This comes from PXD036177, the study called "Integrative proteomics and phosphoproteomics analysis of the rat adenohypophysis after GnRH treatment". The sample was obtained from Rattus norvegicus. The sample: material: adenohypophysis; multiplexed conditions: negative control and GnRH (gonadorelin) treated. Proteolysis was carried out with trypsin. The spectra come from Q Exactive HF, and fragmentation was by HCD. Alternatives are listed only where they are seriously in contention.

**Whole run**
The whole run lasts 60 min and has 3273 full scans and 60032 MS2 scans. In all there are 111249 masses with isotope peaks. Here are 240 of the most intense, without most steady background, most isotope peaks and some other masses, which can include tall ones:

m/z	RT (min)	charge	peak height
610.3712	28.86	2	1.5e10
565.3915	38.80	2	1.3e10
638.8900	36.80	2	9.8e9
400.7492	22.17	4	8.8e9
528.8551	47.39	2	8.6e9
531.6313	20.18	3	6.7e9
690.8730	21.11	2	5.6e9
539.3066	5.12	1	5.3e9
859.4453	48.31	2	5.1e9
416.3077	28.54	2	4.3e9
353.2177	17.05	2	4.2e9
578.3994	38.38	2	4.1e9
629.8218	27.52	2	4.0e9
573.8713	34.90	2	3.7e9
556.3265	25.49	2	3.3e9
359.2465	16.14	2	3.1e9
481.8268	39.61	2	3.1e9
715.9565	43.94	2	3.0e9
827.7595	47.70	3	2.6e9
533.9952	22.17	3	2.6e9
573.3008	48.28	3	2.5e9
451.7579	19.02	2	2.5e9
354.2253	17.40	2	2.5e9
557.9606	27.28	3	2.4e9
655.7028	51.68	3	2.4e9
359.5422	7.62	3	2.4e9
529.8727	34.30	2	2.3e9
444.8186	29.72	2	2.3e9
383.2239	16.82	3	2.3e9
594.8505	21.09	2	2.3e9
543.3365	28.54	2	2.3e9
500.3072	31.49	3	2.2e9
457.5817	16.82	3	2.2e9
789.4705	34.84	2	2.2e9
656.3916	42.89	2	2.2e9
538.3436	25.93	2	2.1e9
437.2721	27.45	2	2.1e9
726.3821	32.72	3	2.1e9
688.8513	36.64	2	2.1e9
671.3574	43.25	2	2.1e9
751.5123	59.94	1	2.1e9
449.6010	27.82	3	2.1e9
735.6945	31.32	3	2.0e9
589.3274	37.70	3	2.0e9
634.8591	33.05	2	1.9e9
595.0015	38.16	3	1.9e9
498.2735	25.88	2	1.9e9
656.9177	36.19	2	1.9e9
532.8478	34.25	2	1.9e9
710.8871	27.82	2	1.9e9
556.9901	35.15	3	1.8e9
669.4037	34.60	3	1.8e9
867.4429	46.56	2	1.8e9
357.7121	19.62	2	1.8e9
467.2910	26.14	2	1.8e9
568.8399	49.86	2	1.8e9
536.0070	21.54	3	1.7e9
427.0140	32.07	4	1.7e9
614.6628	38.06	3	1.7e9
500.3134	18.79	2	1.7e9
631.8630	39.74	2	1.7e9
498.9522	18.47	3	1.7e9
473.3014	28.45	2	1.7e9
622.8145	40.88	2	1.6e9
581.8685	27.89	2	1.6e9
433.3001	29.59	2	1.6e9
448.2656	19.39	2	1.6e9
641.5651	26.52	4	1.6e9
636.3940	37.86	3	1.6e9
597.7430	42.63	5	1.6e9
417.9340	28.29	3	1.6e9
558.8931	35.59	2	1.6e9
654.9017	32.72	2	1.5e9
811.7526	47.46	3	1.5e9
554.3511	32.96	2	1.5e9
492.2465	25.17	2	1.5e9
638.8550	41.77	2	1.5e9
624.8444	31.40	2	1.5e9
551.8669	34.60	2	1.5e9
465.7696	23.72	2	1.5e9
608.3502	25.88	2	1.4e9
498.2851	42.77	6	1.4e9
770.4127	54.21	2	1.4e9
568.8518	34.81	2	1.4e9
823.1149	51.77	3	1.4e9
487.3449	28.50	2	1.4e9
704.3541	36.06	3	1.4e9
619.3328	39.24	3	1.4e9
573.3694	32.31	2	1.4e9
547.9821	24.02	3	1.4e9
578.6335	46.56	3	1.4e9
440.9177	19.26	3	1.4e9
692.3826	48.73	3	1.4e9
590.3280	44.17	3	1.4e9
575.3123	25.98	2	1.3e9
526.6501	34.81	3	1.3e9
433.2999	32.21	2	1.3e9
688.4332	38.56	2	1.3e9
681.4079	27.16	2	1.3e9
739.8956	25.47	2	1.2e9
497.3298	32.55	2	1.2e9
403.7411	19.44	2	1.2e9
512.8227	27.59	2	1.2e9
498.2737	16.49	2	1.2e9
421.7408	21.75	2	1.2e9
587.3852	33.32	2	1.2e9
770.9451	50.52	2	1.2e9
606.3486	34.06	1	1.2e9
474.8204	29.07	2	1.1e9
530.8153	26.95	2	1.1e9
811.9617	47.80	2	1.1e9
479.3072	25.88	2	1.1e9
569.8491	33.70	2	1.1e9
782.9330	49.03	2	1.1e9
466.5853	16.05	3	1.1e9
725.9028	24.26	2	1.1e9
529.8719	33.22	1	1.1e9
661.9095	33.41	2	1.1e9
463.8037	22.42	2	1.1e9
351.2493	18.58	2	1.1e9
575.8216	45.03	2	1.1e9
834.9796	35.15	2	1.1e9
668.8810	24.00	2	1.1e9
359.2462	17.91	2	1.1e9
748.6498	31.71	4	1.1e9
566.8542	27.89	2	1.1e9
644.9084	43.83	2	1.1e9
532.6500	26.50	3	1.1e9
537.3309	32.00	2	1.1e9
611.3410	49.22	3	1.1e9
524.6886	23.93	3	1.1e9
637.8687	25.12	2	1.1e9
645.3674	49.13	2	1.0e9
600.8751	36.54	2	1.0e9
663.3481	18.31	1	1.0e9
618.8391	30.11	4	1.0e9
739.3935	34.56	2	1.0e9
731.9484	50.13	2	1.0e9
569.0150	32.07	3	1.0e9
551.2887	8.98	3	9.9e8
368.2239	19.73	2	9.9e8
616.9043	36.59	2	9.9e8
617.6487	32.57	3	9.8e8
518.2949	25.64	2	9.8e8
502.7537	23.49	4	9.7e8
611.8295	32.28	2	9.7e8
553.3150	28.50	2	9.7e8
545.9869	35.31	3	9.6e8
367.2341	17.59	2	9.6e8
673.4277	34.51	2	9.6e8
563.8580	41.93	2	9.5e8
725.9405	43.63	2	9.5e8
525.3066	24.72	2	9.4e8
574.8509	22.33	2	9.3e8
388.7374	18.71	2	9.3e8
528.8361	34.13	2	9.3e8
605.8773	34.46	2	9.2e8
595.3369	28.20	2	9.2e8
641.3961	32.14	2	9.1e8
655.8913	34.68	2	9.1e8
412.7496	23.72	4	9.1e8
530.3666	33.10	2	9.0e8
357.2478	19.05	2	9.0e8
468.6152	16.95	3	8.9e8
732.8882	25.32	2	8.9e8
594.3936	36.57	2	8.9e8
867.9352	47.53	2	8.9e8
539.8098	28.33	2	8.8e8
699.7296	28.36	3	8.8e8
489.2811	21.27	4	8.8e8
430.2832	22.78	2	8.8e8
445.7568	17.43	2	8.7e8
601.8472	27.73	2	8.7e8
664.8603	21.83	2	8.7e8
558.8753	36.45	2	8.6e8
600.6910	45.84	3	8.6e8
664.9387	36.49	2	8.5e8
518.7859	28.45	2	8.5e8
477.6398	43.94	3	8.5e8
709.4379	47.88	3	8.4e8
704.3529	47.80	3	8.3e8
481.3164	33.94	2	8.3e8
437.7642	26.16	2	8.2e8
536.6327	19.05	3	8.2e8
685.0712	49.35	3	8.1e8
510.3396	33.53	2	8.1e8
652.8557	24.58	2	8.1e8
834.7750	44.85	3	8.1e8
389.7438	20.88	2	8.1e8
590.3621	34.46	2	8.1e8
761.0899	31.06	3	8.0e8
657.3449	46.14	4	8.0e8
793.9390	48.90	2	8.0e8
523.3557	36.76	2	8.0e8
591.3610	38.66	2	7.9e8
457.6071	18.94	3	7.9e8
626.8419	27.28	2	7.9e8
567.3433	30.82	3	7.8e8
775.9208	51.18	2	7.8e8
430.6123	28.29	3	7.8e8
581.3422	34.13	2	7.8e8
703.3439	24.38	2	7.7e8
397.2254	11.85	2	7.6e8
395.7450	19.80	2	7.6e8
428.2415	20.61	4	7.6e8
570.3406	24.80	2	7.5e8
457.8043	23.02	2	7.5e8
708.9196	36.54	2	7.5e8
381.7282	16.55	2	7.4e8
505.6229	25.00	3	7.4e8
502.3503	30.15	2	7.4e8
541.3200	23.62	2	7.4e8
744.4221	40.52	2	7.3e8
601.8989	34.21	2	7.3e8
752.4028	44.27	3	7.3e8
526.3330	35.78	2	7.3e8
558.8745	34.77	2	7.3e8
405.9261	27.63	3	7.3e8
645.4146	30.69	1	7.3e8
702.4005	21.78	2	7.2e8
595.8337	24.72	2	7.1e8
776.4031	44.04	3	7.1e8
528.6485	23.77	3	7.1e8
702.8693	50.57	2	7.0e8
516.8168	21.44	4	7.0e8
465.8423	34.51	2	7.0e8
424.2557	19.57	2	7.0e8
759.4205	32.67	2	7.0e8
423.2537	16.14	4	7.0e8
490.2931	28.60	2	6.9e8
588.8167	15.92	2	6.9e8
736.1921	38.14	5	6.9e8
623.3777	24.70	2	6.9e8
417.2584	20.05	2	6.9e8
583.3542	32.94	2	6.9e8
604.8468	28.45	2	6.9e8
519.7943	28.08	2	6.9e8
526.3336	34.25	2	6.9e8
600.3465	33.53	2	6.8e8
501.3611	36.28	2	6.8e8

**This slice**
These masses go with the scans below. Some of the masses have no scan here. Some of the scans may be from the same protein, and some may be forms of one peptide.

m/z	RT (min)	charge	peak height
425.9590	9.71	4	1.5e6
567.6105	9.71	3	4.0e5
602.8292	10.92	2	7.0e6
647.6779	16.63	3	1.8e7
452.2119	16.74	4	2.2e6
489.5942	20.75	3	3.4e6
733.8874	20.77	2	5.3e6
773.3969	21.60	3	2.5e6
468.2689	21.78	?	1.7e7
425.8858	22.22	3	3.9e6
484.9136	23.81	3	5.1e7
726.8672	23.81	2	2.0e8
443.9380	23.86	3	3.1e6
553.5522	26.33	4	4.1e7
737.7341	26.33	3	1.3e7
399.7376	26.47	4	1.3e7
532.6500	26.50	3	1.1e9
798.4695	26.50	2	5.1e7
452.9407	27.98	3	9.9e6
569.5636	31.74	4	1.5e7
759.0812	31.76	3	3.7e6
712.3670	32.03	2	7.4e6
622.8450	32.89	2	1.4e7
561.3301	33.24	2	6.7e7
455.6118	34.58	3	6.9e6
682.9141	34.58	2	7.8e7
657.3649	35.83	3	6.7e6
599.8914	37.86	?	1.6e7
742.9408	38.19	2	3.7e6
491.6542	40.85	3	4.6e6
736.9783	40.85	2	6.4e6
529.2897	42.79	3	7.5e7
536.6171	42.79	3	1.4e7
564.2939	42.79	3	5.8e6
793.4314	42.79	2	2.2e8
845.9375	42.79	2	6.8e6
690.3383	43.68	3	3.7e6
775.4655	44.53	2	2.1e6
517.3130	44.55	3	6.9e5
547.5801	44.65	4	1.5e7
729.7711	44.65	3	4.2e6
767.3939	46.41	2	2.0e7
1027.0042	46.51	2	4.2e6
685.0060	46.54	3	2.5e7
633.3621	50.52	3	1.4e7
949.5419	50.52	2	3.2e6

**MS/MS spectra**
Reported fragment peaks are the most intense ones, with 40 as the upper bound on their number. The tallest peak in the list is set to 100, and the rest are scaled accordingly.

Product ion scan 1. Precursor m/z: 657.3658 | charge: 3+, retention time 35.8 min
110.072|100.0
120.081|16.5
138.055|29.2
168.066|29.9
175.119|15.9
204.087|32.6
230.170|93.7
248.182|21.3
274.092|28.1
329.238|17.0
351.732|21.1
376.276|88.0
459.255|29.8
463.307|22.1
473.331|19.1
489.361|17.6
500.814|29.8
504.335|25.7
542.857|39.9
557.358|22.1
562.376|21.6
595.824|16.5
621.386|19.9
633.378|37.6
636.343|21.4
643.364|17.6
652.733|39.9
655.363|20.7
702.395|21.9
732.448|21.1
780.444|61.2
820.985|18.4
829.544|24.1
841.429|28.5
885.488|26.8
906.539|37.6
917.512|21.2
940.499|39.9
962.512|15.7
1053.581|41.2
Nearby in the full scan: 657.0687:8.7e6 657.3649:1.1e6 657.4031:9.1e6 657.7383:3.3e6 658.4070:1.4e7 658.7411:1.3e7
Match: [TMT6plex]-GDGPVQ[Deamidated]GVIHFEQK[TMT6plex]
P(correct): 0.95
Source protein: Superoxide dismutase [Cu-Zn] (Sod1, P07632)
Assigned peaks:
y1: 376.28
y2: 504.34
y3: 633.38
y4: 780.44
y5: 917.51
y5 2+: 459.26
b5: 655.36
b7: 841.43
b8: 940.50
b9: 1053.58
b10 2+: 595.82
immonium H: 110.07
immonium F: 120.08
whole tag: 230.17

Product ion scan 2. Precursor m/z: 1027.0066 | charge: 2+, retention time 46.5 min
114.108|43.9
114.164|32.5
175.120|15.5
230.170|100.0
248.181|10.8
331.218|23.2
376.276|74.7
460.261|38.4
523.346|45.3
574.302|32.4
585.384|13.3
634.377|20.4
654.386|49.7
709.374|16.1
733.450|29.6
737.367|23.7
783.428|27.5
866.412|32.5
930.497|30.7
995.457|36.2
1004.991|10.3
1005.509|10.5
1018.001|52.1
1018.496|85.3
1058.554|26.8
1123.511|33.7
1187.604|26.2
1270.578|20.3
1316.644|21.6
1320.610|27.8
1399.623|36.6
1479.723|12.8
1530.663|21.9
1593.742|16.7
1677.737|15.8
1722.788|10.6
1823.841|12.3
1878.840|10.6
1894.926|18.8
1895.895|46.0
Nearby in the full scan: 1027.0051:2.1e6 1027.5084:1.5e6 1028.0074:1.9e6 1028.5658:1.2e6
Match: [TMT6plex]-TENYEEQFEMFK[TMT6plex]
P(correct): 0.99
Source protein: Complement component C9 (C9, Q62930)
Assigned peaks:
y1: 376.28
y2: 523.35
y3: 654.39
y4: 783.43
y5: 930.50
y6: 1058.55
y7: 1187.60
y8: 1316.64
y10: 1593.74
y11: 1722.79
b1: 331.22
b2: 460.26
b3: 574.30
b4: 737.37
b5: 866.41
b6: 995.46
b7: 1123.51
b8: 1270.58
b9: 1399.62
b10: 1530.66
b11: 1677.74
a4: 709.37
prec-H2O 2+: 1018.00
prec-NH3 2+: 1018.50
whole tag: 230.17

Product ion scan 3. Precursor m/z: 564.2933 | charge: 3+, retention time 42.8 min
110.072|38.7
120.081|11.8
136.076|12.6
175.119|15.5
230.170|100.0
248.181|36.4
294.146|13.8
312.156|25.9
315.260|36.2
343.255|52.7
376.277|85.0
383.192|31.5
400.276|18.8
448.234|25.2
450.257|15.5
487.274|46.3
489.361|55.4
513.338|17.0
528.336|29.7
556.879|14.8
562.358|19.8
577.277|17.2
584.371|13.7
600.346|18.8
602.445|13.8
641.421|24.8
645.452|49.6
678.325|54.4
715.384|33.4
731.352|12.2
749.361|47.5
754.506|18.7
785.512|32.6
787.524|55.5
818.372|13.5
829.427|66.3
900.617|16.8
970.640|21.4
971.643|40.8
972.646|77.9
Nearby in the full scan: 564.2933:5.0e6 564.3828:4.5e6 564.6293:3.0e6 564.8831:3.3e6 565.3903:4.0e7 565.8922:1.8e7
Match: [TMT6plex]-EQIDNLATELC[Carbamidomethyl]R
P(correct): 0.99
Source protein: SNARE-associated protein Snapin (Snapin, P60192)
Assigned peaks:
y1: 175.12
y3: 448.23
y4: 577.28
y5: 678.33
y6: 749.36
b2: 487.27
b4: 715.38
b5: 829.43
y6-H2O: 731.35
whole tag: 230.17

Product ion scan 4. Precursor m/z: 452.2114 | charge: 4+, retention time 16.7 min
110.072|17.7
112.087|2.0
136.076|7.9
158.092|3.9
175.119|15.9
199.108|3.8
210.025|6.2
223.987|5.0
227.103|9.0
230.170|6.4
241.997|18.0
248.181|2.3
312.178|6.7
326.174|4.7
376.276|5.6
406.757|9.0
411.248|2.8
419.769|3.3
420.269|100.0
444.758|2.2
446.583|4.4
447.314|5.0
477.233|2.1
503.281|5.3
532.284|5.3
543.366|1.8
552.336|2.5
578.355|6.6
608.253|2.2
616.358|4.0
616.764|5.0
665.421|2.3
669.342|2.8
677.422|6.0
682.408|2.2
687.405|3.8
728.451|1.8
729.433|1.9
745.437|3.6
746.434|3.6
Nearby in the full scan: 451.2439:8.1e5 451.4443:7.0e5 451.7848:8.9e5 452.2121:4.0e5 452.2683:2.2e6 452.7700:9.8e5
Match: [TMT6plex]-SC[Carbamidomethyl]PNHYEDYVHR
P(correct): 0.70
Source protein: Probable ATP-dependent RNA helicase DDX46 (Ddx46, Q62780), if the peptide is right
Assigned peaks:
y1: 175.12
y2: 312.18
y3: 411.25
b2: 477.23
b8 2+: 616.76
y1-NH3: 158.09
b8-NH3 2+: 608.25
immonium H: 110.07
immonium R-NH3: 112.09
immonium Y: 136.08
whole tag: 230.17

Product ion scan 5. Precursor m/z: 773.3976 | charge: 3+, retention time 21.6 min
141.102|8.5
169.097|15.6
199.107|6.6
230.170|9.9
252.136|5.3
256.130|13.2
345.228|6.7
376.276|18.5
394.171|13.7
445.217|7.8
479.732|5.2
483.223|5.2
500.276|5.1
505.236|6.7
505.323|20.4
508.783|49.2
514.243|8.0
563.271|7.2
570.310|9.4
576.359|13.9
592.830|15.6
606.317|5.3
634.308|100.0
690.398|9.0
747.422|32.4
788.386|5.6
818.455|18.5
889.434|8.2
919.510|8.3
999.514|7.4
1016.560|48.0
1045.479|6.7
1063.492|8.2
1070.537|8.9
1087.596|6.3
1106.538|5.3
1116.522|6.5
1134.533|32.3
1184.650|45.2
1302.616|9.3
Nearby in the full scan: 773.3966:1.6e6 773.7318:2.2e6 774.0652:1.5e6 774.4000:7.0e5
Match: [TMT6plex]-DM[Oxidation]AAPGTSSAPAPTAGNAEK[TMT6plex]
P(correct): 0.99
Source protein: Probable ATP-dependent RNA helicase DDX46 (Ddx46, Q62780)
Assigned peaks:
y1: 376.28
y2: 505.32
y3: 576.36
y4: 690.40
y5: 747.42
y6: 818.46
y7: 919.51
y8: 1016.56
y8 2+: 508.78
y9: 1087.60
y10: 1184.65
y10 2+: 592.83
b3: 563.27
b4: 634.31
b6: 788.39
b7: 889.43
b9: 1063.49
b10: 1134.53
b12: 1302.62
y8-NH3 2+: 500.28
b4-CH4SO: 570.31
b9-H2O: 1045.48
b10-CH4SO: 1070.54
b10-H2O: 1116.52
a4: 606.32
a10: 1106.54
internal AP-CO: 141.10
internal AP: 169.10
internal PT: 199.11
internal PGT: 256.13
whole tag: 230.17

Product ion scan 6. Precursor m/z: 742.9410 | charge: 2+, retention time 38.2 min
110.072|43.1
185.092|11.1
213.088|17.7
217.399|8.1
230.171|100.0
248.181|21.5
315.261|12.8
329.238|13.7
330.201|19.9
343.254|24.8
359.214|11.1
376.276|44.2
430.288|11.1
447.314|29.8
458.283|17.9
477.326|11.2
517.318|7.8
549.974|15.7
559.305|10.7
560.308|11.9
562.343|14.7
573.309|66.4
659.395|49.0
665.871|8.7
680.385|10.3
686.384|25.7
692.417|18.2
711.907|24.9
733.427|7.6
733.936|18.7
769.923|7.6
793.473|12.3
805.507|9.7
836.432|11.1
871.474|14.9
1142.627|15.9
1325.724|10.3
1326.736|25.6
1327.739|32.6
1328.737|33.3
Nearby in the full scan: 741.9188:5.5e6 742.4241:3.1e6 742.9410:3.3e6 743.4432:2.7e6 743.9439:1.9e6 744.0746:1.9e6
Match: [TMT6plex]-LSSYLSQTK[TMT6plex]
P(correct): 0.99
Source protein: Complement component C9 (C9, Q62930)
Assigned peaks:
y1: 376.28
y2: 477.33
y4: 692.42
y5: 805.51
y8: 1142.63
b1: 343.25
b2: 430.29
b3: 517.32
b4: 680.39
b5: 793.47
a1: 315.26
prec-H2O 2+: 733.94
whole tag: 230.17

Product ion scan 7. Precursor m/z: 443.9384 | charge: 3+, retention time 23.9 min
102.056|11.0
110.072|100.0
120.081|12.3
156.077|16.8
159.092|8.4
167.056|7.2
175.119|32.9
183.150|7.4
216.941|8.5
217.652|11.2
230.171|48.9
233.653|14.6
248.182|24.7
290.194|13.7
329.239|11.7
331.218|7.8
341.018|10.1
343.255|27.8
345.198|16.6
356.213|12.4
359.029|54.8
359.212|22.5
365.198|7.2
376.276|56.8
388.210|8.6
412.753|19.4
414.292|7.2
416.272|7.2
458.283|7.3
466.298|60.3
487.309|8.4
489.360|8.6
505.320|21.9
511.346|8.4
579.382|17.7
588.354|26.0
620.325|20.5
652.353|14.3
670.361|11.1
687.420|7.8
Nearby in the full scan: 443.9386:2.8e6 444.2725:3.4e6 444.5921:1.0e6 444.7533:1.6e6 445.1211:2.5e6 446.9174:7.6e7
Match: [TMT6plex]-VHLVM[Oxidation]EK[TMT6plex]
P(correct): 0.99
Source protein: Phytanoyl-CoA dioxygenase, peroxisomal (Phyh, P57093)
Assigned peaks:
y1: 376.28
y2: 505.32
y3: 652.35
b1: 329.24
b2: 466.30
b2 2+: 233.65
b3: 579.38
b3 2+: 290.19
y2-H2O: 487.31
y3-CH4SO: 588.35
y4-CH4SO: 687.42
immonium E: 102.06
immonium H: 110.07
whole tag: 230.17

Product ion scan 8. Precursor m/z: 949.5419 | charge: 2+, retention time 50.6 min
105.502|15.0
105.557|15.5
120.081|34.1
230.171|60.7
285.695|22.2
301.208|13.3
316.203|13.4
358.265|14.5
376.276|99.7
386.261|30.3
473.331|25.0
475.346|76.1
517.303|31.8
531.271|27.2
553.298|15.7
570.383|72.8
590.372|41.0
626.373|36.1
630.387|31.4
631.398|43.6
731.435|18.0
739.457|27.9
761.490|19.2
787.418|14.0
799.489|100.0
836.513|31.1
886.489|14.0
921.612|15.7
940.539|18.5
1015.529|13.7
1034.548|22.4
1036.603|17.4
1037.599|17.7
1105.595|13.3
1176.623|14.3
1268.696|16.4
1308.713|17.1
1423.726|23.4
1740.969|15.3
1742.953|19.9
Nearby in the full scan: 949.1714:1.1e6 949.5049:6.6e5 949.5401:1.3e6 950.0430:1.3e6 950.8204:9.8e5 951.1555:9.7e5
Match: [TMT6plex]-GVMLTTTFLDDVK[TMT6plex]
P(correct): 0.99
Source protein: Complement component C9 (C9, Q62930)
Assigned peaks:
y1: 376.28
y2: 475.35
y3: 590.37
y9: 1268.70
b2: 386.26
b3: 517.30
b4: 630.39
b5: 731.44
b10: 1308.71
b11: 1423.73
a2: 358.27
prec-H2O 2+: 940.54
immonium F: 120.08
whole tag: 230.17

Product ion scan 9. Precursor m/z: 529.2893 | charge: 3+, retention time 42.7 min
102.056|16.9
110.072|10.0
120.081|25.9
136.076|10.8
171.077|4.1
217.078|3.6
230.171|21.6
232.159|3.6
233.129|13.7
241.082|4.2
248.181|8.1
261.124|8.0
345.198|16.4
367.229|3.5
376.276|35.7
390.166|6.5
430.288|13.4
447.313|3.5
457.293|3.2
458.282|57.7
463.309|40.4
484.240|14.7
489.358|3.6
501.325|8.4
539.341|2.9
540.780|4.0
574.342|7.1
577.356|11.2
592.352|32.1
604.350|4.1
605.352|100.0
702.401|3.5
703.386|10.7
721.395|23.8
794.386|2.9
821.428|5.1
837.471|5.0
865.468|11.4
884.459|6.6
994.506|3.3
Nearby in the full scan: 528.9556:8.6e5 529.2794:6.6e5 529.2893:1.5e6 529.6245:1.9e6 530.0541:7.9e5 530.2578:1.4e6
Match: [TMT6plex]-DLFPYEESK[TMT6plex]
P(correct): 0.99
Source protein: Hepatoma-derived growth factor (Hdgf, Q8VHK7)
Assigned peaks:
y1: 376.28
y2: 463.31
y2 2+: 232.16
y3: 592.35
y4: 721.40
y5: 884.46
b1: 345.20
b2: 458.28
b3: 605.35
b4: 702.40
b5: 865.47
b6: 994.51
y3-H2O: 574.34
y4-H2O: 703.39
a2: 430.29
a3: 577.36
a5: 837.47
internal PY-CO: 233.13
internal PY: 261.12
internal PYE: 390.17
immonium E: 102.06
immonium F: 120.08
immonium Y: 136.08
whole tag: 230.17

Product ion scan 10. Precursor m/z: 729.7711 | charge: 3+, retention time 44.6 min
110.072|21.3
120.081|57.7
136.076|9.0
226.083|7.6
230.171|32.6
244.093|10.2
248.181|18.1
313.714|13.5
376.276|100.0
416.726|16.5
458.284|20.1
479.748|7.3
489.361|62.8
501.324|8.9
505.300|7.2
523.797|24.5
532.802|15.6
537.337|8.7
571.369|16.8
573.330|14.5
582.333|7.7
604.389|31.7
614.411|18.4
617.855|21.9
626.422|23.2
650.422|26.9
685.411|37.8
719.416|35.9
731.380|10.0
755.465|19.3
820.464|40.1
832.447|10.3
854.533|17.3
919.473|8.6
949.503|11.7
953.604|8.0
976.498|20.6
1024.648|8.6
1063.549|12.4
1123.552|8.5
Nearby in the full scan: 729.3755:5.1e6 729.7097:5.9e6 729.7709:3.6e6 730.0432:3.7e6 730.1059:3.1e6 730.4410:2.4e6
Match: [TMT6plex]-HGLLPSETVAVVEHIK[TMT6plex]
P(correct): 0.99
Source protein: Pyridoxal phosphate homeostasis protein (Plpbp, A0ABK0LN13)
Assigned peaks:
y1: 376.28
y2: 489.36
y3: 626.42
y3 2+: 313.71
y4: 755.47
y5: 854.53
y6: 953.60
y7: 1024.65
b3: 537.34
b4: 650.42
b8 2+: 532.80
b9 2+: 582.33
b10 2+: 617.86
b8-H2O 2+: 523.80
b9-H2O 2+: 573.33
immonium H: 110.07
whole tag: 230.17
Probably mixed in: [TMT6plex]-IDINM[Oxidation]SGFNETDDLK[TMT6plex], 3+, precursor 729.38. Ions: b2 458.28, b3 571.37, y3 604.39, b4 685.41, y4 719.42, y5 820.46, b5 832.45, b6 919.47, y6 949.50, b7 976.50, y7 1063.55

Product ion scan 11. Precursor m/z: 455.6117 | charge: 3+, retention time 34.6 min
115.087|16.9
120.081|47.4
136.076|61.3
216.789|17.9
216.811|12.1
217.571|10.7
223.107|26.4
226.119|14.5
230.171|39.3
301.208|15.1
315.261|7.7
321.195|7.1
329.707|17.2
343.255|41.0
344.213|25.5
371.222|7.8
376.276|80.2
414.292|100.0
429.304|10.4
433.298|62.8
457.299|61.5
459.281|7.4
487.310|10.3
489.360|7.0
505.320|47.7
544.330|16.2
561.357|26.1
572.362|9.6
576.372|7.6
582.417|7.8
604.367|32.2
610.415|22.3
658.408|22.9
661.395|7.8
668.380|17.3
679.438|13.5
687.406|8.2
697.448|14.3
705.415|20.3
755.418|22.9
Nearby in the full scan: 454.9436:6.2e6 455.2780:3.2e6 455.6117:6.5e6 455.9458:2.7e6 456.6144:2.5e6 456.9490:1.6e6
Match: [TMT6plex]-ALPVSYEK[TMT6plex]
P(correct): 0.99
Source protein: Complement component C9 (C9, Q62930)
Assigned peaks:
y1: 376.28
y2: 505.32
y3: 668.38
y4: 755.42
b1: 301.21
b2: 414.29
b4: 610.42
b5: 697.45
y2-H2O: 487.31
b5-H2O: 679.44
a4: 582.42
immonium Y: 136.08
whole tag: 230.17

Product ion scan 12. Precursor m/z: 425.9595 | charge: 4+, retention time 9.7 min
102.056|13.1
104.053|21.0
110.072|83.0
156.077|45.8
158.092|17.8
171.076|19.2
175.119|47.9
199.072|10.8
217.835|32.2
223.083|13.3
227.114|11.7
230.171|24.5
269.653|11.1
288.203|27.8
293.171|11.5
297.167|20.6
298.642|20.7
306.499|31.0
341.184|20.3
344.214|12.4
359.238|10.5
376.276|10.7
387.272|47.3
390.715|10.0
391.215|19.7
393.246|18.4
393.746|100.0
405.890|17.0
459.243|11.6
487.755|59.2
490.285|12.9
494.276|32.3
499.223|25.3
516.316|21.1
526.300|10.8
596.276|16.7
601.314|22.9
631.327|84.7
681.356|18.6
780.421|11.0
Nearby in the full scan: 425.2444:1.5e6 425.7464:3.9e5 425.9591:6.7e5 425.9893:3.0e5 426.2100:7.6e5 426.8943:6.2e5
Match: [TMT6plex]-GQHEVHGMPSANAH
P(correct): 0.99
Source protein: Stromal cell-derived factor 2-like 1 (Sdf2l1, D4A9Y0)
Assigned peaks:
y1: 156.08
y2: 227.11
y5: 499.22
y6: 596.28
y6 2+: 298.64
b4: 681.36
b4 2+: 341.18
b5: 780.42
b5 2+: 390.72
b6 2+: 459.24
b6 3+: 306.50
b7 2+: 487.76
immonium E: 102.06
immonium M: 104.05
immonium H: 110.07
whole tag: 230.17

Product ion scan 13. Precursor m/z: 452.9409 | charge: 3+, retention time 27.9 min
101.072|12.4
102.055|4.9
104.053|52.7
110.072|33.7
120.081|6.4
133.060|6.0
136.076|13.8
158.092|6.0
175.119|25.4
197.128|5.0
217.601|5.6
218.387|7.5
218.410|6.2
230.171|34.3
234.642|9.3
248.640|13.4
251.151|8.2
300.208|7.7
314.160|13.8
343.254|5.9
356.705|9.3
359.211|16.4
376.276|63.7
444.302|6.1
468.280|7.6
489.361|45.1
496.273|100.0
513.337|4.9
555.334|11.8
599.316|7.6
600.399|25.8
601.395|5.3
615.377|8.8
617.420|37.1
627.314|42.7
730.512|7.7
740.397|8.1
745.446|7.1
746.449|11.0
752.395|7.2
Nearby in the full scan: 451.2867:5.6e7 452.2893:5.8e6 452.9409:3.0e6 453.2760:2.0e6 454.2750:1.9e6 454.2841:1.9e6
Match: [TMT6plex]-EHMIQLK[TMT6plex]
P(correct): 0.99
Source protein: Mannosidase, endo-alpha-like (Maneal, F1M1G2)
Assigned peaks:
y1: 376.28
y2: 489.36
y3: 617.42
b1: 359.21
b2: 496.27
b2 2+: 248.64
b3: 627.31
b3 2+: 314.16
b4: 740.40
y3-NH3: 600.40
a2: 468.28
a3: 599.32
immonium Q: 101.07
immonium E: 102.06
immonium M: 104.05
immonium H: 110.07
whole tag: 230.17

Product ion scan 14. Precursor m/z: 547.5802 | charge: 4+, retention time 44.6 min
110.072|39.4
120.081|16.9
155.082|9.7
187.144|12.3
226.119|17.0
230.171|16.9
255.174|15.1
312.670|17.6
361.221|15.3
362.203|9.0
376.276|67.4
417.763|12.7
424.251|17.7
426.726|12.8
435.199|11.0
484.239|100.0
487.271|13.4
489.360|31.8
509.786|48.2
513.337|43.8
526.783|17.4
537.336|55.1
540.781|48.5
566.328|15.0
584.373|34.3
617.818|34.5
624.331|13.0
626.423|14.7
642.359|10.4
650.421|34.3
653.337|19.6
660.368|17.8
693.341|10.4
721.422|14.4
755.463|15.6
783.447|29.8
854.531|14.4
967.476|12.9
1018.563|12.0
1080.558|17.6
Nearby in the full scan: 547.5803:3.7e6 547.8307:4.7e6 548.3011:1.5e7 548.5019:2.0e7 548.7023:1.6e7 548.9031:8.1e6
The same neutral mass as scan 10, at another charge and at about the same time. The peaks in common include that scan's b3, b4, y1, y2, y3, y4 and y5.
Match: [TMT6plex]-HGLLPSETVAVVEHIK[TMT6plex]
P(correct): 0.99
Source protein: Pyridoxal phosphate homeostasis protein (Plpbp, A0ABK0LN13)
Assigned peaks:
y1: 376.28
y2: 489.36
y3: 626.42
y4: 755.46
y5: 854.53
b2: 424.25
b3: 537.34
b4: 650.42
immonium H: 110.07
whole tag: 230.17

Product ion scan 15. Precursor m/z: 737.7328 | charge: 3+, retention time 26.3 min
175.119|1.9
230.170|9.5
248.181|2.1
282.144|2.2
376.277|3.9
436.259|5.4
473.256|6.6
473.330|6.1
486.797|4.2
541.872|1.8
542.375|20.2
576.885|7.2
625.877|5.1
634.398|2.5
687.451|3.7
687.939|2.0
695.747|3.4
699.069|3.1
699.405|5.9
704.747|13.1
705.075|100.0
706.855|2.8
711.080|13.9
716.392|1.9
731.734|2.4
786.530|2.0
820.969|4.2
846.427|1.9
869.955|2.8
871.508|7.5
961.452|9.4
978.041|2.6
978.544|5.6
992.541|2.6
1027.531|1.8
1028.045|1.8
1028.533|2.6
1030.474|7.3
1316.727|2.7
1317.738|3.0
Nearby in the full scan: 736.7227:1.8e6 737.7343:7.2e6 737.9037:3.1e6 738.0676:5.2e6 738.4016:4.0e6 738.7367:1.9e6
Match: [TMT6plex]-AGDMLEDS[Phospho]PK[TMT6plex]RPK[TMT6plex]
P(correct): 0.99
Source protein: Hepatoma-derived growth factor (Hdgf, Q8VHK7)
Assigned peaks:
y1: 376.28
y2: 473.33
y5 2+: 542.38
y6 2+: 625.88
b3: 473.26
b6: 846.43
b7: 961.45
y6-H3PO4 2+: 576.89
y7-H3PO4 2+: 634.40
b8-H3PO4: 1030.47
prec-H3PO4 3+: 705.08
prec-H2O 3+: 731.73
whole tag: 230.17

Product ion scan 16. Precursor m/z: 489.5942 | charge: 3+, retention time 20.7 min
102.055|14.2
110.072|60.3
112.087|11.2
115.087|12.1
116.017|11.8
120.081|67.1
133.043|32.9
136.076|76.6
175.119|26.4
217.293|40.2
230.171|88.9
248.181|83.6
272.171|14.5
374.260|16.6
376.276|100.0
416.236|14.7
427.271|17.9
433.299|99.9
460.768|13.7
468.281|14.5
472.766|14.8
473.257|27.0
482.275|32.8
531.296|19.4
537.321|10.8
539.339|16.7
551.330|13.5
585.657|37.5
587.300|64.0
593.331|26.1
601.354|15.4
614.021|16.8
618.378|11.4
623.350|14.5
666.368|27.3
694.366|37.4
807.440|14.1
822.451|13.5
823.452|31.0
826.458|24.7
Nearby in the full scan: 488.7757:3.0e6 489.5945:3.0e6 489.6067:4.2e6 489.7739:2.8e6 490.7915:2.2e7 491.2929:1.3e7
Match: [TMT6plex]-DAGNFDQNK[TMT6plex]
P(correct): 0.99
Source protein: Probable ATP-dependent RNA helicase DDX46 (Ddx46, Q62780)
Assigned peaks:
y1: 376.28
y3: 618.38
b2: 416.24
b3: 473.26
b4: 587.30
y3-NH3: 601.35
immonium F: 120.08
whole tag: 230.17

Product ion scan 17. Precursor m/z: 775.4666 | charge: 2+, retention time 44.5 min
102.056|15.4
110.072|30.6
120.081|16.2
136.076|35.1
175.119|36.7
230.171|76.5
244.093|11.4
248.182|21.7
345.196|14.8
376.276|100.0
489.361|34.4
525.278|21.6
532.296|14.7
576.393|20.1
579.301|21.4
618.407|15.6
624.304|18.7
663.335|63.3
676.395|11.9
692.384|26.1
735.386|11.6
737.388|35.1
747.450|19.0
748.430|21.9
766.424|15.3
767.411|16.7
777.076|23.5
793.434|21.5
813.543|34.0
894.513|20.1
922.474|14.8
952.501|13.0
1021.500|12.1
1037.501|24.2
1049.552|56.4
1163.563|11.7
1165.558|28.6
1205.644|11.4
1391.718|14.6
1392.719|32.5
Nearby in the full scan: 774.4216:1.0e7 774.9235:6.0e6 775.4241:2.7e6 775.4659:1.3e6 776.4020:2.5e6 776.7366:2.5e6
Match: [TMT6plex]-YC[Carbamidomethyl]ALPQIVK[TMT6plex]
P(correct): 0.90
Source protein: Phytanoyl-CoA dioxygenase, peroxisomal (Phyh, P57093)
Assigned peaks:
y1: 376.28
y5: 813.54
b3: 624.30
b4: 737.39
a2: 525.28
immonium Y: 136.08
whole tag: 230.17
Probably mixed in: [TMT6plex]-YADLTEDQLPSC[Carbamidomethyl]ESLK[TMT6plex], 3+, precursor 776.40. Ions: y2 489.36, y3 576.39, b3 579.30, b4 692.38, b5 793.43, b6 922.47, y6 952.50, b7 1037.50, y7 1049.55, b8 1165.56

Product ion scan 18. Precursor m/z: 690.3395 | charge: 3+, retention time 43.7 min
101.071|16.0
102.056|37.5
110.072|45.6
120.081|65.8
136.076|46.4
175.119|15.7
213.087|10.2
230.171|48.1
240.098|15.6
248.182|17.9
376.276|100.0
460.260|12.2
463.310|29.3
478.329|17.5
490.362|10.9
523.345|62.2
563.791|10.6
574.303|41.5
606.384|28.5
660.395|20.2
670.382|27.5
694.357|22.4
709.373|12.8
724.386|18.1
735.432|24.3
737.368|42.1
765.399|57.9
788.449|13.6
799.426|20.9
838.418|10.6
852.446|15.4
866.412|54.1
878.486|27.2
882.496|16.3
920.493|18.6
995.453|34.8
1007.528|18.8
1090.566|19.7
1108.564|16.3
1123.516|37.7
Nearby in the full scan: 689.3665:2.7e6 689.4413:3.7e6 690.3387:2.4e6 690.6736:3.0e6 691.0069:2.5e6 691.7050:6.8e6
Compared with scan 2, this peptide measures about 16.00 Da heavier. Shared peaks include scan 2's b2, b3, b4, b5, b6, b7, y1 and y2. Shifted by that mass: scan 2's y3 to 670.38, y4 to 799.43.
Match: [TMT6plex]-TENYEEQFEM[Oxidation]FK[TMT6plex]
P(correct): 0.99
Source protein: Complement component C9 (C9, Q62930)
Assigned peaks:
y1: 376.28
y2: 523.35
y3: 670.38
y4: 799.43
b2: 460.26
b3: 574.30
b4: 737.37
b5: 866.41
b6: 995.45
b7: 1123.52
y3-CH4SO: 606.38
y5-CH4SO: 882.50
a4: 709.37
a5: 838.42
immonium Q: 101.07
immonium E: 102.06
immonium F: 120.08
immonium Y: 136.08
whole tag: 230.17

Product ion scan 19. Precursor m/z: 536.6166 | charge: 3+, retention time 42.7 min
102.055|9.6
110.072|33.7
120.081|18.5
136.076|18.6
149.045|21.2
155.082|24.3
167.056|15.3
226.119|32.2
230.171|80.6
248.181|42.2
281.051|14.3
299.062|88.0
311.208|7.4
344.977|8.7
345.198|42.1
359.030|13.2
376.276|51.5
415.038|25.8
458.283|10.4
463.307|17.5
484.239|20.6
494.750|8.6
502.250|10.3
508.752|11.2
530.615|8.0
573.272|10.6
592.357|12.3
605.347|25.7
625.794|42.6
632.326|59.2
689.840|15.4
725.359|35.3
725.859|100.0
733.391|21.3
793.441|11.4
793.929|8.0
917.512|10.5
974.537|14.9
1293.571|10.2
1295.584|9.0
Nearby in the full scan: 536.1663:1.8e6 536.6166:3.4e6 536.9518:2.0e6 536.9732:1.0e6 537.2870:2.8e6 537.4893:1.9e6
Compared with scan 9, this peptide measures about 21.98 Da heavier. Shared peaks include scan 9's b1, b2, b3, y1, y2 and y3.
Match: [TMT6plex]-DLFPYEESK[TMT6plex] plus a sodium ion in place of a proton (+21.982 Da), site not determined
P(correct): 0.90
Source protein: Hepatoma-derived growth factor (Hdgf, Q8VHK7)
Assigned peaks:
y1: 376.28
y2: 463.31
y3: 592.36
y6 2+: 502.25
y8 2+: 632.33
b1: 345.20
b2: 458.28
b3: 605.35
y4-H2O: 725.36
prec-H2O 3+: 530.62
immonium E: 102.06
immonium F: 120.08
immonium Y: 136.08
whole tag: 230.17

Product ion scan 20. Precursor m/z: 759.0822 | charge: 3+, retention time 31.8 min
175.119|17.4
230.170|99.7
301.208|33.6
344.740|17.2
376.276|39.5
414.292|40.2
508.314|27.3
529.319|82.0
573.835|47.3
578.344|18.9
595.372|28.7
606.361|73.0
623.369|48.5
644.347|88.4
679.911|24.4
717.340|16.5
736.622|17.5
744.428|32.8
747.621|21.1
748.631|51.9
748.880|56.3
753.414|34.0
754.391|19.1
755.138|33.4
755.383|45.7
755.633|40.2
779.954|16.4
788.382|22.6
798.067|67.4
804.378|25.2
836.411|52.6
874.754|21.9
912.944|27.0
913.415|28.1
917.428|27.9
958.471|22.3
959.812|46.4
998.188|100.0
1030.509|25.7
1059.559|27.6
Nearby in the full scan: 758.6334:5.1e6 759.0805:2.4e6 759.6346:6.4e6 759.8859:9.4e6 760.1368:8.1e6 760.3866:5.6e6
Match: [TMT6plex]-TK[TMT6plex]PTEMVIEAYGHGQR
P(correct): 0.99
Source protein: Pyridoxal phosphate homeostasis protein (Plpbp, A0ABK0LN13)
Assigned peaks:
y1: 175.12
y6: 717.34
y7: 788.38
y8: 917.43
y9: 1030.51
b2 2+: 344.74
b5 2+: 508.31
b6 2+: 573.84
b7 2+: 623.37
b8 2+: 679.91
b9 2+: 744.43
b10 2+: 779.95
prec-NH3 3+: 753.41
whole tag: 230.17

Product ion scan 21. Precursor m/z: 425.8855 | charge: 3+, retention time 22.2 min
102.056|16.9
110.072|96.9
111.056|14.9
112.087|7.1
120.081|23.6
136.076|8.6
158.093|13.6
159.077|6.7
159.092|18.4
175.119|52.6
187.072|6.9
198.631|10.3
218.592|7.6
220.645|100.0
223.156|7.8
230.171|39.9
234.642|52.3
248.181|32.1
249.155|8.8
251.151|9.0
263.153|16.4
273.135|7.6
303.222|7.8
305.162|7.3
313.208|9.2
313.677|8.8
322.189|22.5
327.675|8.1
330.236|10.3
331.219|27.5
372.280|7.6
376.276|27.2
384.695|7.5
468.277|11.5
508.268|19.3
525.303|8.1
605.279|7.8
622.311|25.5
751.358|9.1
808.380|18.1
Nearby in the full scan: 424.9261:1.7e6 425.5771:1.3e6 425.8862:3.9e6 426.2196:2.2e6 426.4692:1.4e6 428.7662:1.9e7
Match: [TMT6plex]-THGENWFR
P(correct): 0.99
Source protein: Zinc finger protein 512B (Zfp512b, D3ZJ29)
Assigned peaks:
y1: 175.12
y2: 322.19
y3: 508.27
y4: 622.31
y5: 751.36
y6: 808.38
b1: 331.22
b2: 468.28
b2 2+: 234.64
b3: 525.30
b3 2+: 263.15
b4 2+: 327.68
b5 2+: 384.70
y1-NH3: 158.09
y2-NH3: 305.16
y4-NH3: 605.28
a1: 303.22
internal GE-CO: 159.08
internal GE: 187.07
immonium E: 102.06
immonium H: 110.07
immonium R-NH3: 112.09
immonium F: 120.08
immonium W: 159.09
whole tag: 230.17

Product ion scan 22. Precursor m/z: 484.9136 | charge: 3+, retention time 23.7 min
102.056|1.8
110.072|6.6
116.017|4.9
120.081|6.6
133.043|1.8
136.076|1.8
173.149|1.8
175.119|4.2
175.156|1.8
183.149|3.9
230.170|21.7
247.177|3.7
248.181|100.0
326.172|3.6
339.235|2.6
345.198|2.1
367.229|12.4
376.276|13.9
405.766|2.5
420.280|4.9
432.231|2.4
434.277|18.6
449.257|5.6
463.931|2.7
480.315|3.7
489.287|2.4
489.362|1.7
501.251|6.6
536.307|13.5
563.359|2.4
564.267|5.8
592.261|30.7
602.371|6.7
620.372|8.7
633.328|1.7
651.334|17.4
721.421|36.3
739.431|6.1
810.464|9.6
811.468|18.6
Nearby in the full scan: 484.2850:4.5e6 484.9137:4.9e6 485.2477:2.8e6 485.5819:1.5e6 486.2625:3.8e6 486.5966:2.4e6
Match: [TMT6plex]-DSC[Carbamidomethyl]PLDC[Carbamidomethyl]K[TMT6plex]
P(correct): 0.99
Source protein: Serine/arginine-rich splicing factor 3 (Srsf3, Q0ZFS8)
Assigned peaks:
y1: 376.28
y2: 536.31
y3: 651.33
y3 2+: 326.17
b1: 345.20
b2: 432.23
b3: 592.26
y3-H2O: 633.33
a3: 564.27
immonium C(cam): 133.04
whole tag: 230.17

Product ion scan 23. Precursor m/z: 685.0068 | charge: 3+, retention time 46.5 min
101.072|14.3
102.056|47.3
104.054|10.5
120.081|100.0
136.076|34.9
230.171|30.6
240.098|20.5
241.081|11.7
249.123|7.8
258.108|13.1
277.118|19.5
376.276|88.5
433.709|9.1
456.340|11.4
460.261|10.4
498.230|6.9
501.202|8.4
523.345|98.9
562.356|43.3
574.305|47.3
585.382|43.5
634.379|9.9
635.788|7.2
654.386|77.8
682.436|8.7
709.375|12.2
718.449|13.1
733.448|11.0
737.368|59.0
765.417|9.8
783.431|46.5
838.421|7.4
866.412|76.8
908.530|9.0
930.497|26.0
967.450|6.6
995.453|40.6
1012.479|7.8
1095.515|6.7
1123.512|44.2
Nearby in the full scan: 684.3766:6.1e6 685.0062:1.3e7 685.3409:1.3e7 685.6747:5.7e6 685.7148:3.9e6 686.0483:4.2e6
The same neutral mass as scan 2, at another charge and at about the same time. The peaks in common include that scan's b5, b6, b7, y1, y2, y3, y4 and y5.
Match: [TMT6plex]-TENYEEQFEMFK[TMT6plex]
P(correct): 0.99
Source protein: Complement component C9 (C9, Q62930)
Assigned peaks:
y1: 376.28
y2: 523.35
y3: 654.39
y4: 783.43
y5: 930.50
b2: 460.26
b3: 574.31
b4: 737.37
b5: 866.41
b6: 995.45
b7: 1123.51
y4-H2O: 765.42
a4: 709.38
a5: 838.42
a7: 1095.52
internal EQ-H2O: 240.10
internal FE-CO: 249.12
internal EQ: 258.11
internal FE: 277.12
immonium Q: 101.07
immonium E: 102.06
immonium M: 104.05
immonium F: 120.08
immonium Y: 136.08
whole tag: 230.17
Probably mixed in: [TMT6plex]-ILEPPEGQDEGVWK[TMT6plex], 3+, precursor 685.71. Ions: b2 456.34, y2 562.36, b3 585.38, b4 682.44, y4 718.45, b6 908.53

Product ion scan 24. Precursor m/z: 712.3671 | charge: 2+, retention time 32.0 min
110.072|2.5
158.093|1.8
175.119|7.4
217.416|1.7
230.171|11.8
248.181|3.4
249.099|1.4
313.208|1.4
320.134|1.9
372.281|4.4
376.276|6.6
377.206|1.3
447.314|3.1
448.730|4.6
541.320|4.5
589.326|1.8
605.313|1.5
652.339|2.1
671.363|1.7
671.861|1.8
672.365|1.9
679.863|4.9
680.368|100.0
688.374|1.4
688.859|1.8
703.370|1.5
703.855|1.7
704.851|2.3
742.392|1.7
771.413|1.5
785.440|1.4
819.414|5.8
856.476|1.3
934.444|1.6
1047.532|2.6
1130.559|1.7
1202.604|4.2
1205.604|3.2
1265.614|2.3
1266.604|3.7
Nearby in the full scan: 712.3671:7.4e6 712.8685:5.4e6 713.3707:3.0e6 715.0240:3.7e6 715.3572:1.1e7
Match: [TMT6plex]-M[Oxidation]IDMLAANSGR
P(correct): 0.90
Source protein: Probable ATP-dependent RNA helicase DDX46 (Ddx46, Q62780)
Assigned peaks:
y1: 175.12
y7: 688.37
y8: 819.41
y9: 934.44
y10: 1047.53
b1: 377.21
b3: 605.31
y1-NH3: 158.09
b3-CH4SO: 541.32
b4-CH4SO: 672.37
b5-CH4SO: 785.44
b6-CH4SO: 856.48
prec-CH4SO 2+: 680.37
prec-NH3 2+: 703.86
whole tag: 230.17

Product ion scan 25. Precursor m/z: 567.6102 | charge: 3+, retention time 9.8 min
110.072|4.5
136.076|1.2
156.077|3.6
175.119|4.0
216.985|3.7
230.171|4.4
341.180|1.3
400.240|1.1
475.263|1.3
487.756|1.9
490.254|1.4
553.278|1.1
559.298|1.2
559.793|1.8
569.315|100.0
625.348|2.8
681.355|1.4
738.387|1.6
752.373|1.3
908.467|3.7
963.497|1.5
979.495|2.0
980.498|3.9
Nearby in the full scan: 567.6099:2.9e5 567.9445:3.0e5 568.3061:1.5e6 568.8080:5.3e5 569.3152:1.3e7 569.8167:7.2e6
Same neutral mass as scan 12, at another charge and at about the same time. Recurring here: scan 12's b4, b4 2+, b7 2+ and y1.
Match: [TMT6plex]-GQHEVHGMPSANAH
P(correct): 0.80
Source protein: Stromal cell-derived factor 2-like 1 (Sdf2l1, D4A9Y0), if the peptide is right
Assigned peaks:
y1: 156.08
b4: 681.36
b4 2+: 341.18
b7 2+: 487.76
b8 2+: 553.28
immonium H: 110.07
whole tag: 230.17

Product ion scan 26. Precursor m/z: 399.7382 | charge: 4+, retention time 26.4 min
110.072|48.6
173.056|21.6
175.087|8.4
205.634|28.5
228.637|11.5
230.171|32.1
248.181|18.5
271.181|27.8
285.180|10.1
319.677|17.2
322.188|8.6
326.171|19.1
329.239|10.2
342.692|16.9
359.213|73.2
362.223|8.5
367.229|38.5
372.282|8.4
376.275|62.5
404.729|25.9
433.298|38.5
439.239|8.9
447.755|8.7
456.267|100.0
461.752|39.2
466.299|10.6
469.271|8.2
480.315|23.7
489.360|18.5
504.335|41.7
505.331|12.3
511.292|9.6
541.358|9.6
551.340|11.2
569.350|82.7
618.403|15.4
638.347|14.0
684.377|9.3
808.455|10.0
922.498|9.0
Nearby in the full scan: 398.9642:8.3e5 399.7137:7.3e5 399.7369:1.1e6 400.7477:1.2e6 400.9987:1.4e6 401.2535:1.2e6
Match: [TMT6plex]-HVGDLGNVAAGK[TMT6plex]
P(correct): 0.99
Source protein: Superoxide dismutase [Cu-Zn] (Sod1, P07632)
Assigned peaks:
y1: 376.28
y2: 433.30
y3: 504.34
b1: 367.23
b2: 466.30
b4: 638.35
b4 2+: 319.68
b6: 808.46
b6 2+: 404.73
b7: 922.50
b7 2+: 461.75
immonium H: 110.07
whole tag: 230.17

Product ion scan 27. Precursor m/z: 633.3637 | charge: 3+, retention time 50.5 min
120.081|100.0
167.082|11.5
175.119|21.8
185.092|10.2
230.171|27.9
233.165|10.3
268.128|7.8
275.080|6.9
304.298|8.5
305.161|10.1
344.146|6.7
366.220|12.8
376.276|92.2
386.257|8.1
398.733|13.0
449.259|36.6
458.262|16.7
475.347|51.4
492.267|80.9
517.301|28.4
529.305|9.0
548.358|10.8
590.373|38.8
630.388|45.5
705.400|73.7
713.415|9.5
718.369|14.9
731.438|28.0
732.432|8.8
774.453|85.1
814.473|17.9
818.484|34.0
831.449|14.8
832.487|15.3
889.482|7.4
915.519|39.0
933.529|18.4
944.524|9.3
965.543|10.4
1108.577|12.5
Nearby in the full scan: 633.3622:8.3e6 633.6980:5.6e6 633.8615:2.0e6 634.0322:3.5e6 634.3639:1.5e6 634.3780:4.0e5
The same neutral mass as scan 8, in a different charge state and at about the same time. Recurring here: that scan's b2, b3, b4, b5, y1, y2 and y3.
Match: [TMT6plex]-GVMLTTTFLDDVK[TMT6plex]
P(correct): 0.99
Source protein: Complement component C9 (C9, Q62930)
Assigned peaks:
y1: 376.28
y2: 475.35
y3: 590.37
y4: 705.40
y5: 818.48
y6: 965.54
b2: 386.26
b3: 517.30
b4: 630.39
b5: 731.44
b6: 832.49
b7: 933.53
b5-H2O: 713.42
b6-H2O: 814.47
b7-H2O: 915.52
internal LDD: 344.15
immonium F: 120.08
whole tag: 230.17

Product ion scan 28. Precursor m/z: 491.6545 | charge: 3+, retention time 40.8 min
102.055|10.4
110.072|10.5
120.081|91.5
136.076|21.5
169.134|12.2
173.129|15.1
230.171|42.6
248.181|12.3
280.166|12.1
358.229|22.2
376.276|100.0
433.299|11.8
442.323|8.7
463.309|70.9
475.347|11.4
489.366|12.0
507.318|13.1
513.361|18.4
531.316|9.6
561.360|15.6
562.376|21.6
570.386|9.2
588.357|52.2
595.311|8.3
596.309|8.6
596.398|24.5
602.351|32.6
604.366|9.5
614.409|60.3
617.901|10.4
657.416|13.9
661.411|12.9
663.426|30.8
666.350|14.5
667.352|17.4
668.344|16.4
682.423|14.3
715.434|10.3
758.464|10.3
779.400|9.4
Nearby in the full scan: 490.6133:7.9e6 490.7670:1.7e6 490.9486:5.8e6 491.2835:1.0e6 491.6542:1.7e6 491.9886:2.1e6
Match: [TMT6plex]-VLATPVTVSK[TMT6plex]
P(correct): 0.99
Source protein: Zinc finger protein 512B (Zfp512b, D3ZJ29)
Assigned peaks:
y1: 376.28
y2: 463.31
y3: 562.38
y4: 663.43
b2: 442.32
b3: 513.36
b4: 614.41
y8-H2O 2+: 507.32
b4-H2O: 596.40
whole tag: 230.17

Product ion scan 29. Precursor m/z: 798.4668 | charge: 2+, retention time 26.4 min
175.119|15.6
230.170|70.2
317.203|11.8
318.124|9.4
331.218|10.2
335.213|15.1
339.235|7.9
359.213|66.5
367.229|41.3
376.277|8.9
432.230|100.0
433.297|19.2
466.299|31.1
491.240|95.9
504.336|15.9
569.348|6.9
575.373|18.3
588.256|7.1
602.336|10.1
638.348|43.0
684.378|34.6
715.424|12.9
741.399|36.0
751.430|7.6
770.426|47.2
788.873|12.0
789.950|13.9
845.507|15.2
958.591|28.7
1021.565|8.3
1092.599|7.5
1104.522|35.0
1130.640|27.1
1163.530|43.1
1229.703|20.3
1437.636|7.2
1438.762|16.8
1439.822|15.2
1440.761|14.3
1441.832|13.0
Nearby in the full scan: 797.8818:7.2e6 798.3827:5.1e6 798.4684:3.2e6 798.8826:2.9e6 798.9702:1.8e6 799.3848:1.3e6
The same neutral mass as scan 26, at another charge and at about the same time. Recurring here: scan 26's b1, b2, b4, y1, y2 and y3.
Match: [TMT6plex]-HVGDLGNVAAGK[TMT6plex]
P(correct): 0.99
Source protein: Superoxide dismutase [Cu-Zn] (Sod1, P07632)
Assigned peaks:
y1: 376.28
y2: 433.30
y3: 504.34
y4: 575.37
y7: 845.51
y8: 958.59
y10: 1130.64
y11: 1229.70
b1: 367.23
b2: 466.30
b4: 638.35
b5: 751.43
b8: 1021.57
b9: 1092.60
a1: 339.24
prec-NH3 2+: 789.95
whole tag: 230.17

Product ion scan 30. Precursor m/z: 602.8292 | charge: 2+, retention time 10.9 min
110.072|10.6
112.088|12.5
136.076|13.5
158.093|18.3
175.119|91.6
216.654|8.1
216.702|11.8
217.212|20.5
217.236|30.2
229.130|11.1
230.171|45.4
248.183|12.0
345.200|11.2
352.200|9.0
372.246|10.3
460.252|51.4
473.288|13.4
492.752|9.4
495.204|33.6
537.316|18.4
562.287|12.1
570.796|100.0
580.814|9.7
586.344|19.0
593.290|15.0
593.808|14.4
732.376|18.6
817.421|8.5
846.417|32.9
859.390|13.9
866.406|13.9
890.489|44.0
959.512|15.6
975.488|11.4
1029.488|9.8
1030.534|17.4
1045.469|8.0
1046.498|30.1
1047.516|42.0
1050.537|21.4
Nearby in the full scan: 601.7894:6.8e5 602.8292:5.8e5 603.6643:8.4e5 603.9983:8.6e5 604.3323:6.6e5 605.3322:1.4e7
Match: [TMT6plex]-GTSQENIAR
P(correct): 0.98
Source protein: Phytanoyl-CoA dioxygenase, peroxisomal (Phyh, P57093)
Assigned peaks:
y1: 175.12
y4: 473.29
y7: 817.42
b5: 732.38
b6: 846.42
b7: 959.51
b8: 1030.53
y1-NH3: 158.09
y2-NH3: 229.13
immonium R-NH3: 112.09
whole tag: 230.17

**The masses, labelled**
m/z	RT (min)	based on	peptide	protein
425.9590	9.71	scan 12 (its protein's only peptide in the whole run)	[TMT6plex]-GQHEVHGMPSANAH	Sdf2l1 (rests on one peptide)
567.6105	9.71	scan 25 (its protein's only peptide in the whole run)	[TMT6plex]-GQHEVHGMPSANAH (uncertain)	Sdf2l1, if the peptide is right (rests on one peptide)
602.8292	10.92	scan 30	[TMT6plex]-GTSQENIAR	Phyh
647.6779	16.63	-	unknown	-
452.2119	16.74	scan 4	[TMT6plex]-SC[Carbamidomethyl]PNHYEDYVHR (uncertain)	Ddx46, if the peptide is right
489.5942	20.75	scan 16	[TMT6plex]-DAGNFDQNK[TMT6plex]	Ddx46
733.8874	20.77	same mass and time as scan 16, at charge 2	[TMT6plex]-DAGNFDQNK[TMT6plex]	Ddx46
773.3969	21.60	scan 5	[TMT6plex]-DM[Oxidation]AAPGTSSAPAPTAGNAEK[TMT6plex]	Ddx46
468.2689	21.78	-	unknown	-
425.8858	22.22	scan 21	[TMT6plex]-THGENWFR	Zfp512b
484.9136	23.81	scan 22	[TMT6plex]-DSC[Carbamidomethyl]PLDC[Carbamidomethyl]K[TMT6plex]	Srsf3
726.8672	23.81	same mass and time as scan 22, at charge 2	[TMT6plex]-DSC[Carbamidomethyl]PLDC[Carbamidomethyl]K[TMT6plex]	Srsf3
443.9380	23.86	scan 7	[TMT6plex]-VHLVM[Oxidation]EK[TMT6plex]	Phyh
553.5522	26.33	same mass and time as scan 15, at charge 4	[TMT6plex]-AGDMLEDS[Phospho]PK[TMT6plex]RPK[TMT6plex]	Hdgf
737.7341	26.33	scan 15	[TMT6plex]-AGDMLEDS[Phospho]PK[TMT6plex]RPK[TMT6plex]	Hdgf
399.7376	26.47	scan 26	[TMT6plex]-HVGDLGNVAAGK[TMT6plex]	Sod1
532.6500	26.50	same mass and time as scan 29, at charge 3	[TMT6plex]-HVGDLGNVAAGK[TMT6plex]	Sod1
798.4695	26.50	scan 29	[TMT6plex]-HVGDLGNVAAGK[TMT6plex]	Sod1
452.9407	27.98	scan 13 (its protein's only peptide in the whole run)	[TMT6plex]-EHMIQLK[TMT6plex]	Maneal (rests on one peptide)
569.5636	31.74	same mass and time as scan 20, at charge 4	[TMT6plex]-TK[TMT6plex]PTEMVIEAYGHGQR	Plpbp
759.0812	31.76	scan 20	[TMT6plex]-TK[TMT6plex]PTEMVIEAYGHGQR	Plpbp
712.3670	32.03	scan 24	[TMT6plex]-M[Oxidation]IDMLAANSGR	Ddx46
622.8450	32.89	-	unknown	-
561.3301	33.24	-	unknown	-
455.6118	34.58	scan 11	[TMT6plex]-ALPVSYEK[TMT6plex]	C9
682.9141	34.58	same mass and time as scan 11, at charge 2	[TMT6plex]-ALPVSYEK[TMT6plex]	C9
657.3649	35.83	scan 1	[TMT6plex]-GDGPVQ[Deamidated]GVIHFEQK[TMT6plex]	Sod1
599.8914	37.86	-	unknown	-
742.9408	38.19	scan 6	[TMT6plex]-LSSYLSQTK[TMT6plex]	C9
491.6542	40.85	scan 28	[TMT6plex]-VLATPVTVSK[TMT6plex]	Zfp512b
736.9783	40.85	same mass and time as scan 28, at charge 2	[TMT6plex]-VLATPVTVSK[TMT6plex]	Zfp512b
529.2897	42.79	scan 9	[TMT6plex]-DLFPYEESK[TMT6plex]	Hdgf
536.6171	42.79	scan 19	[TMT6plex]-DLFPYEESK[TMT6plex] + a sodium ion in place of a proton (+21.982 Da) (site open)	Hdgf
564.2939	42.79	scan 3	[TMT6plex]-EQIDNLATELC[Carbamidomethyl]R	Snapin
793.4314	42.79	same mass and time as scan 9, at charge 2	[TMT6plex]-DLFPYEESK[TMT6plex]	Hdgf
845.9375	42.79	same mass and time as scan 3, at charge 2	[TMT6plex]-EQIDNLATELC[Carbamidomethyl]R	Snapin
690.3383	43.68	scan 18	[TMT6plex]-TENYEEQFEM[Oxidation]FK[TMT6plex]	C9
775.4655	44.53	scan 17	[TMT6plex]-YC[Carbamidomethyl]ALPQIVK[TMT6plex]	Phyh
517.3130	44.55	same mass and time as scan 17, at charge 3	[TMT6plex]-YC[Carbamidomethyl]ALPQIVK[TMT6plex]	Phyh
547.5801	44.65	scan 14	[TMT6plex]-HGLLPSETVAVVEHIK[TMT6plex]	Plpbp
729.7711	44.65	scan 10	[TMT6plex]-HGLLPSETVAVVEHIK[TMT6plex]	Plpbp
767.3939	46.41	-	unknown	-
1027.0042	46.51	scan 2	[TMT6plex]-TENYEEQFEMFK[TMT6plex]	C9
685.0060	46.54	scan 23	[TMT6plex]-TENYEEQFEMFK[TMT6plex]	C9
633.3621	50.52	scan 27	[TMT6plex]-GVMLTTTFLDDVK[TMT6plex]	C9
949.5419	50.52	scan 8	[TMT6plex]-GVMLTTTFLDDVK[TMT6plex]	C9

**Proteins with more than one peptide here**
- Scans 1, 26 and 29: 2 peptides of Superoxide dismutase [Cu-Zn] (Sod1, P07632). These scans cover residues 11-24 and 81-92 of its 154 residues.
- Scans 2, 6, 8, 11, 18, 23 and 27: 4 peptides of Complement component C9 (C9, Q62930). These scans cover residues 212-223, 285-293 and 314-334 of its 554 residues.
- Scans 5, 16 and 24: 3 peptides of Probable ATP-dependent RNA helicase DDX46 (Ddx46, Q62780). These scans cover residues 147-155, 506-516 and 829-848 of its 1032 residues. Scan 4 may belong here too.
- Scans 7, 17 and 30: 3 peptides of Phytanoyl-CoA dioxygenase, peroxisomal (Phyh, P57093). These scans cover residues 133-141, 246-252 and 294-302 of its 338 residues.
- Scans 9, 15 and 19: 2 peptides of Hepatoma-derived growth factor (Hdgf, Q8VHK7). These scans cover residues 62-70 and 158-170 of its 237 residues.
- Scans 10, 14 and 20: 2 peptides of Pyridoxal phosphate homeostasis protein (Plpbp, A0ABK0LN13). These scans cover residues 48-63 and 154-169 of its 297 residues.
- Scans 21 and 28: 2 peptides of Zinc finger protein 512B (Zfp512b, D3ZJ29). These scans cover residues 575-584 and 908-915 of its 994 residues.